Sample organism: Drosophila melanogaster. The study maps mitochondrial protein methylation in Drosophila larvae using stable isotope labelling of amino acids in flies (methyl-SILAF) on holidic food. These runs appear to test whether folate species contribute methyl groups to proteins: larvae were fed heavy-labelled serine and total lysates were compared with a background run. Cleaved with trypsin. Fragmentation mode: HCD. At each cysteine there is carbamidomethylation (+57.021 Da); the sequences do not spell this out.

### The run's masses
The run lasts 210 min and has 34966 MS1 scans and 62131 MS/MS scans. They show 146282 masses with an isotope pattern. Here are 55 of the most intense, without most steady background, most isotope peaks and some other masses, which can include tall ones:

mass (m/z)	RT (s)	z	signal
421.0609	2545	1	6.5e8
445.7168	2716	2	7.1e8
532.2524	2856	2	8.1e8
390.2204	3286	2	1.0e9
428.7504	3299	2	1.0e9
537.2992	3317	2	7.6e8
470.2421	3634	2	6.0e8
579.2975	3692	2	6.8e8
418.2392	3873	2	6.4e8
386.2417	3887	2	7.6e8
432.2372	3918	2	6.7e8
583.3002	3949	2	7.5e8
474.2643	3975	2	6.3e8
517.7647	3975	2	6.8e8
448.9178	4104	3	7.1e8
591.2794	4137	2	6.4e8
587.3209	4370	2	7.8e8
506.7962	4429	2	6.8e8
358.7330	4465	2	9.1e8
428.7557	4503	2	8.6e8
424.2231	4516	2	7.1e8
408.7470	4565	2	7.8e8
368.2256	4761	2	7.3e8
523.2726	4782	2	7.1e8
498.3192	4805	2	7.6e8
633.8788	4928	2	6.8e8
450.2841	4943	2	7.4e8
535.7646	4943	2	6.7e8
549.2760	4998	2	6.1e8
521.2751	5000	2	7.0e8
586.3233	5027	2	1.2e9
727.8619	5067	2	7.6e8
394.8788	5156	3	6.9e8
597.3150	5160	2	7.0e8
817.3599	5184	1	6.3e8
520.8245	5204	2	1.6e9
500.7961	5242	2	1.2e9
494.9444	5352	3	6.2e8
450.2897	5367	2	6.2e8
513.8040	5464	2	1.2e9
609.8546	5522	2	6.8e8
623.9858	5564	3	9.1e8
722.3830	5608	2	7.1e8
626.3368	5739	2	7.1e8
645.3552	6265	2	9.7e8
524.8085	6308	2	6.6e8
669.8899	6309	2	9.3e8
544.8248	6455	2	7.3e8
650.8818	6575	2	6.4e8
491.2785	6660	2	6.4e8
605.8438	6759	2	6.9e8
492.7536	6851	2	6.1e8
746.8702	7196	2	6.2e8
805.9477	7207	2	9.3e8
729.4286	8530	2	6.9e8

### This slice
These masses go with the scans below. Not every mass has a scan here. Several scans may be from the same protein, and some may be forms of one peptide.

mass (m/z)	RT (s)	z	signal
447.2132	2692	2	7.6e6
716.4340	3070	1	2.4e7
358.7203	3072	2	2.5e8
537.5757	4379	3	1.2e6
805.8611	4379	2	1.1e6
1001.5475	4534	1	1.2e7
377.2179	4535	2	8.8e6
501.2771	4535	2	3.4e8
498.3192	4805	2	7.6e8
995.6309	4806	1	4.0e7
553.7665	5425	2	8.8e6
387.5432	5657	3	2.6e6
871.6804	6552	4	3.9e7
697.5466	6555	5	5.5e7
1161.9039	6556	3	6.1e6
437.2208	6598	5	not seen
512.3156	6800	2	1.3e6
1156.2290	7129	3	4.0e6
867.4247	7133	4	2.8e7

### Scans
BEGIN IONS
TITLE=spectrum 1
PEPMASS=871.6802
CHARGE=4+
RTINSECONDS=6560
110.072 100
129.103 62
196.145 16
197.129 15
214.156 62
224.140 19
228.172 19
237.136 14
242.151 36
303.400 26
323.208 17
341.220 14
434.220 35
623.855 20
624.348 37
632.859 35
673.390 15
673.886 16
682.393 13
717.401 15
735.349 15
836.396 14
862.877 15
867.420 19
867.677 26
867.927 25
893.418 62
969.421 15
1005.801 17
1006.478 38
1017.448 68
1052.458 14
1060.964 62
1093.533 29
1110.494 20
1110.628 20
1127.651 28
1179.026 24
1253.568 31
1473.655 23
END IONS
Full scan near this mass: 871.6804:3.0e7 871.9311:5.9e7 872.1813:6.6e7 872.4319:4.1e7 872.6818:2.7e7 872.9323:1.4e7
Peptide candidates:
* QIVKPDVSFIHVSPPDNHGYCSLGTSVDCVR - confident
Peak annotations: 434.220 y3 +CVR, 735.349 y6 +SVD, 836.396 y7 +T, 893.418 y8 +G, 1093.533 y10 +SL, 1253.568 y11 +C, 1473.655 y13 +GY, 862.877 y15++ +NH, 1017.448 y18++ +PPD, 1060.964 y19++ +S, 1110.494 y20++ +V, 1179.026 y21++ +H, 1005.801 y27+++, 242.151 b2 +QI, 341.220 b3 +V, 1127.651 b10, 632.859 b11++ +H, 682.393 b12++ +V, 1052.458 y19-NH3++, 224.140 b2-H2O, 323.208 b3-H2O, 1110.628 b10-NH3, 623.855 b11-H2O++, 624.348 b11-NH3++, 673.390 b12-H2O++, 673.886 b12-NH3++, 717.401 b13-NH3++, 214.156 a2, 867.420 parent-NH3++++, 228.172 VK internal, 237.136 HV internal, 110.072 immonium H, 867.677 parent-NH3++++ isotope, 867.927 parent-NH3++++ 2nd isotope

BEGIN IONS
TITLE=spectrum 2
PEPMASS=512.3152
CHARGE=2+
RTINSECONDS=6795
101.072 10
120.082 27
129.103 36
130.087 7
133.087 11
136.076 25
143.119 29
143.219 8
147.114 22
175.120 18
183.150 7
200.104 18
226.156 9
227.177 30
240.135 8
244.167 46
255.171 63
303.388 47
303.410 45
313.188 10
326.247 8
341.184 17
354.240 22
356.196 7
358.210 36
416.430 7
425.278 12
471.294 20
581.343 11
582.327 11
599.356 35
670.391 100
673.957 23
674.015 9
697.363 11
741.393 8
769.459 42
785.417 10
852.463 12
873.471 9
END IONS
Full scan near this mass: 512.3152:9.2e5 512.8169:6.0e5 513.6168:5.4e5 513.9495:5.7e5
Peptide candidates:
* (fo)-LIVAQINPK - probable
Peak annotations: 147.114 y1 +K, 244.167 y2 +P, 358.210 y3 +N, 471.294 y4 +I, 599.356 y5 +Q, 670.391 y6 +A, 769.459 y7 +V, 255.171 b2 +(fo)-LI, 354.240 b3 +V, 425.278 b4 +A, 129.103 y1-H2O, 130.087 y1-NH3, 226.156 y2-H2O, 341.184 y3-NH3, 582.327 y5-NH3, 227.177 a2, 326.247 a3, 200.104 AQ internal, 313.188 AQI internal, 356.196 QIN internal, 101.072 immonium Q

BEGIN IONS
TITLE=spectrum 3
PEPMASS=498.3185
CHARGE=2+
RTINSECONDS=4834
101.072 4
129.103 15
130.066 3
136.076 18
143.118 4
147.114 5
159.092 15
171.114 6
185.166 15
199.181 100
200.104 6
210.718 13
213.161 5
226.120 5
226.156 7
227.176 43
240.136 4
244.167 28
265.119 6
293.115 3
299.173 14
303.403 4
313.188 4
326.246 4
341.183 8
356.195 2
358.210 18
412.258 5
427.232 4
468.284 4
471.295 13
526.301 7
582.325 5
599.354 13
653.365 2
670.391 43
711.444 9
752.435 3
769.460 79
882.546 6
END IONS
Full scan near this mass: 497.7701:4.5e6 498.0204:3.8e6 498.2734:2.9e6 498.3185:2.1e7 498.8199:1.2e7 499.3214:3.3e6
Relative to scan 2, the neutral mass is about 27.99 Da lighter. The peaks in common include that scan's y1, y2, y3, y4, y5, y6 and y7. Moved by the same mass: that scan's b2 to 227.176, b3 to 326.246.
Peptide candidates:
* LIVAQINPK - confident
Peak annotations: 147.114 y1 +K, 244.167 y2 +P, 358.210 y3 +N, 471.295 y4 +I, 599.354 y5 +Q, 670.391 y6 +A, 769.460 y7 +V, 882.546 y8 +I, 227.176 b2 +LI, 326.246 b3 +V, 129.103 y1-H2O, 226.156 y2-H2O, 341.183 y3-NH3, 582.325 y5-NH3, 653.365 y6-NH3, 752.435 y7-NH3, 199.181 a2, 143.118 VA-CO internal, 171.114 VA internal, 185.166 IV-CO internal, 200.104 AQ internal, 213.161 IV internal, 299.173 VAQ internal, 313.188 AQI internal, 356.195 QIN internal, 412.258 IVAQ internal, 427.232 AQIN internal, 101.072 immonium Q

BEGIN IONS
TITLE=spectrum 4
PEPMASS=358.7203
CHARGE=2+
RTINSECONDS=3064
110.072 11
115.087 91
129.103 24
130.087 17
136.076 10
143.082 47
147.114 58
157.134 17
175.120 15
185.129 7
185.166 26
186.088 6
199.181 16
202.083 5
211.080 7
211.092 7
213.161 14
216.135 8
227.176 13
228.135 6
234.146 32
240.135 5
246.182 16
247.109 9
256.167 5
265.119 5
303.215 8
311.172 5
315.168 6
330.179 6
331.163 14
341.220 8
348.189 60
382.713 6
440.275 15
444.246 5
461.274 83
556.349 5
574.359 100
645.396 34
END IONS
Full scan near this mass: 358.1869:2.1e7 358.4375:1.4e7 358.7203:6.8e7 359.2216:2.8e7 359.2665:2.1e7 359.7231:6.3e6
Peptide candidates:
* AALLNSK - confident
Peak annotations: 147.114 y1 +K, 234.146 y2 +S, 348.189 y3 +N, 461.274 y4 +L, 574.359 y5 +L, 645.396 y6 +A, 143.082 b2 +AA, 256.167 b3 +L, 129.103 y1-H2O, 130.087 y1-NH3, 216.135 y2-H2O, 330.179 y3-H2O, 331.163 y3-NH3, 444.246 y4-NH3, 556.349 y5-H2O, 115.087 a2, 157.134 AL-CO internal, 185.129 AL internal, 199.181 LL-CO internal, 202.083 NS internal, 227.176 LL internal, 228.135 LN internal, 315.168 LNS internal, 341.220 LLN internal

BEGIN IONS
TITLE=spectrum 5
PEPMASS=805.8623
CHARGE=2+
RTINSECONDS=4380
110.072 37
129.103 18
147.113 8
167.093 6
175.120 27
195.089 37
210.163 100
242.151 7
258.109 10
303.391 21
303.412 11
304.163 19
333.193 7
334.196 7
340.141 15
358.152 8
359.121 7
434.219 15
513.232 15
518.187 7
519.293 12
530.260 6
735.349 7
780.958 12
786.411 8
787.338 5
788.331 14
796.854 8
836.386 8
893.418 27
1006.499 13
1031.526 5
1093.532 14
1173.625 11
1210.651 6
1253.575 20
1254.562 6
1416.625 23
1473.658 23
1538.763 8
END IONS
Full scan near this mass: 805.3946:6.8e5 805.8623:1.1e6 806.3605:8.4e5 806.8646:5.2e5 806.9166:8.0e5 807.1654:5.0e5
Compared with scan 1, this peptide measures about 1872.98 Da lighter. Shared peaks include that scan's y3, y6, y7, y8, y10, y11 and y13.
Peptide candidates:
* HGYCSLGTSVDCVR - confident
Peak annotations: 175.120 y1 +R, 434.219 y3 +CV, 735.349 y6 +SVD, 836.386 y7 +T, 893.418 y8 +G, 1006.499 y9 +L, 1093.532 y10 +S, 1253.575 y11 +C, 1416.625 y12 +Y, 1473.658 y13 +G, 195.089 b2 +HG, 358.152 b3 +Y, 518.187 b4 +C, 340.141 b3-H2O, 167.093 a2, 796.854 parent-H2O++, 110.072 immonium H

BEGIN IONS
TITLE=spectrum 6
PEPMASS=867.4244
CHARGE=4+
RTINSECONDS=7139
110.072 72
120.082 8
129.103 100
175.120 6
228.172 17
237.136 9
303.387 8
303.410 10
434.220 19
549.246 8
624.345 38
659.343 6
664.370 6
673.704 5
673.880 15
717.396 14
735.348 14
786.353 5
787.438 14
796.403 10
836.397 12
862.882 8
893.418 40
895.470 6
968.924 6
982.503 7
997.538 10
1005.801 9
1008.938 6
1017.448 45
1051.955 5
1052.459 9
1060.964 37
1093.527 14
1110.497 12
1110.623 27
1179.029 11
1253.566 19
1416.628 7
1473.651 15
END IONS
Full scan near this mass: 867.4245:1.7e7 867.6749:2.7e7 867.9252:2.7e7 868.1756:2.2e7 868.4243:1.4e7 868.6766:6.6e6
Against scan 1, this peptide measures about 17.02 Da lighter. The peaks in common include that scan's y11, y13, y15++, y18++, y19++, y20++, y21++ and y27+++. Moved by the same mass, divided by the ion's charge: that scan's b10 to 1110.623, b11++ to 624.345, b12++ to 673.880.
Peptide candidates:
* (pyro)-QIVKPDVSFIHVSPPDNHGYCSLGTSVDCVR - confident
Peak annotations: 175.120 y1 +R, 434.220 y3 +CV, 549.246 y4 +D, 735.348 y6 +SV, 836.397 y7 +T, 893.418 y8 +G, 1093.527 y10 +SL, 1253.566 y11 +C, 1416.628 y12 +Y, 1473.651 y13 +G, 862.882 y15++ +NH, 968.924 y17++ +PD, 1017.448 y18++ +P, 1060.964 y19++ +S, 1110.497 y20++ +V, 1179.029 y21++ +H, 786.353 y21+++, 1005.801 y27+++, 664.370 b6, 997.538 b9 +VSF, 1110.623 b10 +I, 624.345 b11++ +H, 673.880 b12++ +V, 717.396 b13++ +S, 1008.938 y18-NH3++, 1051.955 y19-H2O++, 1052.459 y19-NH3++, 228.172 VK internal, 237.136 HV internal, 659.343 PDVSFI internal, 110.072 immonium H, 120.082 immonium F

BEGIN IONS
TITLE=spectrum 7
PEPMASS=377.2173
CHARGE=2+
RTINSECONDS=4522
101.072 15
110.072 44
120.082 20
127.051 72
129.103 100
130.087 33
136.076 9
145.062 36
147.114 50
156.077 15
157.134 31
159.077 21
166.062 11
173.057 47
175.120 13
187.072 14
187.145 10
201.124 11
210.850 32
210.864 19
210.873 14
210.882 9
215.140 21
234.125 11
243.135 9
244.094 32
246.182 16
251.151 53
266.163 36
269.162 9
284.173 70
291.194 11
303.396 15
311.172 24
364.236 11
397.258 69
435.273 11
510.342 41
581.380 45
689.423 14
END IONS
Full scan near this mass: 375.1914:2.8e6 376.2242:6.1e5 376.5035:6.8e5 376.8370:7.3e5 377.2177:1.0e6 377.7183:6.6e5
Peptide candidates:
* GDAIIHK - confident
Peak annotations: 147.114 y1 +K, 284.173 y2 +H, 397.258 y3 +I, 510.342 y4 +I, 581.380 y5 +A, 291.194 y5++, 173.057 b2 +GD, 244.094 b3 +A, 129.103 y1-H2O, 130.087 y1-NH3, 266.163 y2-H2O, 145.062 a2, 159.077 DA-CO internal, 187.072 DA internal, 251.151 IH internal, 364.236 IIH internal, 435.273 AIIH internal, 110.072 immonium H

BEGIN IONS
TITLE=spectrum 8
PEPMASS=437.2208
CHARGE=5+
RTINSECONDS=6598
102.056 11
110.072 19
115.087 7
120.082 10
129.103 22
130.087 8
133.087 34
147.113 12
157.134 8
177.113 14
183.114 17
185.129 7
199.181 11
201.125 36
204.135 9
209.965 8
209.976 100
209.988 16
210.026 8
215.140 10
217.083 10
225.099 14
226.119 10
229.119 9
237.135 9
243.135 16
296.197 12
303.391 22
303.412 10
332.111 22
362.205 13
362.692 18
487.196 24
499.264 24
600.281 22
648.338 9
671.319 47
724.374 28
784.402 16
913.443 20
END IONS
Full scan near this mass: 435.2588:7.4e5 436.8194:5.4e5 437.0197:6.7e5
Peptide candidates:
* SHFDLAIEVTDDLPQHGTGK isolated at M+2 - confident
Peak annotations: 147.113 y1 +K, 204.135 y2 +G, 362.205 y4 +GT, 499.264 y5 +H, 724.374 y7 +PQ, 362.692 y7++, 225.099 b2 +SH, 487.196 b4 +FD, 600.281 b5 +L, 671.319 b6 +A, 784.402 b7 +I, 913.443 b8 +E, 129.103 y1-H2O, 130.087 y1-NH3, 332.111 TDD internal, 102.056 immonium E, 110.072 immonium H, 120.082 immonium F

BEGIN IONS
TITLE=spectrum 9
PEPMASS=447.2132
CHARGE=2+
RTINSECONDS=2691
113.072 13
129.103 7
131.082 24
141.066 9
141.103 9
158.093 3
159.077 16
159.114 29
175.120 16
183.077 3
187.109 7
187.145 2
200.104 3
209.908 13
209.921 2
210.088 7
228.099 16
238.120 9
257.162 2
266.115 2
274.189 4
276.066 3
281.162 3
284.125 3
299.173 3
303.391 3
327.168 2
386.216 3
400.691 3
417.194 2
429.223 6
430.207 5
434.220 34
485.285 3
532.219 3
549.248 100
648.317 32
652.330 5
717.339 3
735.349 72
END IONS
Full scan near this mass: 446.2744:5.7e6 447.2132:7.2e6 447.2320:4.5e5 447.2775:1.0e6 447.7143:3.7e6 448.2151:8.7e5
Against scan 5, this peptide measures about 717.30 Da lighter. Recurring here: scan 5's y1, y3 and y6.
Peptide candidates:
* GTSVDCVR - confident
Peak annotations: 175.120 y1 +R, 274.189 y2 +V, 434.220 y3 +C, 549.248 y4 +D, 648.317 y5 +V, 735.349 y6 +S, 159.077 b2 +GT, 158.093 y1-NH3, 257.162 y2-NH3, 417.194 y3-NH3, 532.219 y4-NH3, 717.339 y6-H2O, 141.066 b2-H2O, 228.099 b3-H2O, 327.168 b4-H2O, 131.082 a2, 159.114 SV-CO internal, 187.109 SV internal, 276.066 DC internal

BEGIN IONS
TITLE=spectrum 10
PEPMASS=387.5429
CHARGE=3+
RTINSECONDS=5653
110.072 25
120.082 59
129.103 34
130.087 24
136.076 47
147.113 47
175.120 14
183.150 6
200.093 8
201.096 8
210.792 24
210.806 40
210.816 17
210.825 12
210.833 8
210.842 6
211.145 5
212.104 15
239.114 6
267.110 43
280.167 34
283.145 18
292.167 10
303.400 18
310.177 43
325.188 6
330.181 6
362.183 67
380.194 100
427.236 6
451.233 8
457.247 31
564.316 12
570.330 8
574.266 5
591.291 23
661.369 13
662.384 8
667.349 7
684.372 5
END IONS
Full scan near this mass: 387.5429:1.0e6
Peptide candidates:
* HEIPNLFYK - confident
Peak annotations: 147.113 y1 +K, 310.177 y2 +Y, 457.247 y3 +F, 570.330 y4 +L, 684.372 y5 +N, 267.110 b2 +HE, 380.194 b3 +I, 591.291 b5 +PN, 129.103 y1-H2O, 130.087 y1-NH3, 292.167 y2-H2O, 667.349 y5-NH3, 362.183 b3-H2O, 574.266 b5-NH3, 239.114 a2, 183.150 IP-CO internal, 211.145 IP internal, 212.104 PN internal, 325.188 IPN internal, 110.072 immonium H, 120.082 immonium F, 136.076 immonium Y

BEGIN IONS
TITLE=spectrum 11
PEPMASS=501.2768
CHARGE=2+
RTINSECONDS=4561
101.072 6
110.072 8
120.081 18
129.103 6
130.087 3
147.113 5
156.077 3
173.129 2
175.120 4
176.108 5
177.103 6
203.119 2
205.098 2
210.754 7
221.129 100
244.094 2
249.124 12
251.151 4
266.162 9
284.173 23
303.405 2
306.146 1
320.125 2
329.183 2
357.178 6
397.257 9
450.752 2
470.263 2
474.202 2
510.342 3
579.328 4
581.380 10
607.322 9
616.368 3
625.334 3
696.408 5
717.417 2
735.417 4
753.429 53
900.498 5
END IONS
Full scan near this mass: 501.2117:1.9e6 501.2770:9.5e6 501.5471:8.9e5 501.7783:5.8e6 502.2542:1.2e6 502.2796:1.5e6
Relative to scan 7, the neutral mass is about 248.12 Da heavier. The two peak together, so the shorter may have broken off the longer in the ion source. Recurring here: that scan's y1, y2, y3, y4 and y5.
Peptide candidates:
* TFGDAIIHK - confident
Peak annotations: 147.113 y1 +K, 284.173 y2 +H, 397.257 y3 +I, 510.342 y4 +I, 581.380 y5 +A, 696.408 y6 +D, 753.429 y7 +G, 900.498 y8 +F, 450.752 y8++, 249.124 b2 +TF, 306.146 b3 +G, 129.103 y1-H2O, 130.087 y1-NH3, 266.162 y2-H2O, 735.417 y7-H2O, 474.202 b5-H2O, 221.129 a2, 177.103 FG-CO internal, 205.098 FG internal, 244.094 GDA internal, 251.151 IH internal, 320.125 FGD internal, 357.178 GDAI internal, 110.072 immonium H, 120.081 immonium F

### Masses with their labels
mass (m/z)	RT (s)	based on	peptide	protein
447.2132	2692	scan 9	GTSVDCVR	GM14349p (Q9VAC1)
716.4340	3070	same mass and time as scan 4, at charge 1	AALLNSK	GM14349p (Q9VAC1)
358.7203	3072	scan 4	AALLNSK	GM14349p (Q9VAC1)
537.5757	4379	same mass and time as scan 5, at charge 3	HGYCSLGTSVDCVR	GM14349p (Q9VAC1)
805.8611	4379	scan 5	HGYCSLGTSVDCVR	GM14349p (Q9VAC1)
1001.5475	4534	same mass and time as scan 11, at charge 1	TFGDAIIHK	GM14349p (Q9VAC1)
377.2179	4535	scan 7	GDAIIHK	GM14349p (Q9VAC1)
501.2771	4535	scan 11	TFGDAIIHK	GM14349p (Q9VAC1)
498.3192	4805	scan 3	LIVAQINPK	GM14349p (Q9VAC1)
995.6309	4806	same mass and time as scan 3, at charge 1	LIVAQINPK	GM14349p (Q9VAC1)
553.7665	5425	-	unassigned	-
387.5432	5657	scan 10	HEIPNLFYK	GM14349p (Q9VAC1)
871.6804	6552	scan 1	QIVKPDVSFIHVSPPDNHGYCSLGTSVDCVR	GM14349p (Q9VAC1)
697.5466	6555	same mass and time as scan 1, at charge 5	QIVKPDVSFIHVSPPDNHGYCSLGTSVDCVR	GM14349p (Q9VAC1)
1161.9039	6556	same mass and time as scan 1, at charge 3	QIVKPDVSFIHVSPPDNHGYCSLGTSVDCVR	GM14349p (Q9VAC1)
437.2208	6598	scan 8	SHFDLAIEVTDDLPQHGTGK isolated at M+2	GM14349p (Q9VAC1)
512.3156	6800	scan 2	(fo)-LIVAQINPK	GM14349p (Q9VAC1)
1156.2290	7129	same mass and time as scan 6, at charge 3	(pyro)-QIVKPDVSFIHVSPPDNHGYCSLGTSVDCVR	GM14349p (Q9VAC1)
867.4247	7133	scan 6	(pyro)-QIVKPDVSFIHVSPPDNHGYCSLGTSVDCVR	GM14349p (Q9VAC1)

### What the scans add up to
- Scans 1, 2, 3, 4, 5, 6, 7, 8, 9, 10 and 11: 9 peptides of GM14349p (anon-WO0153538.36, Q9VAC1). These scans cover residues 142-197 and 201-229 of its 477 residues.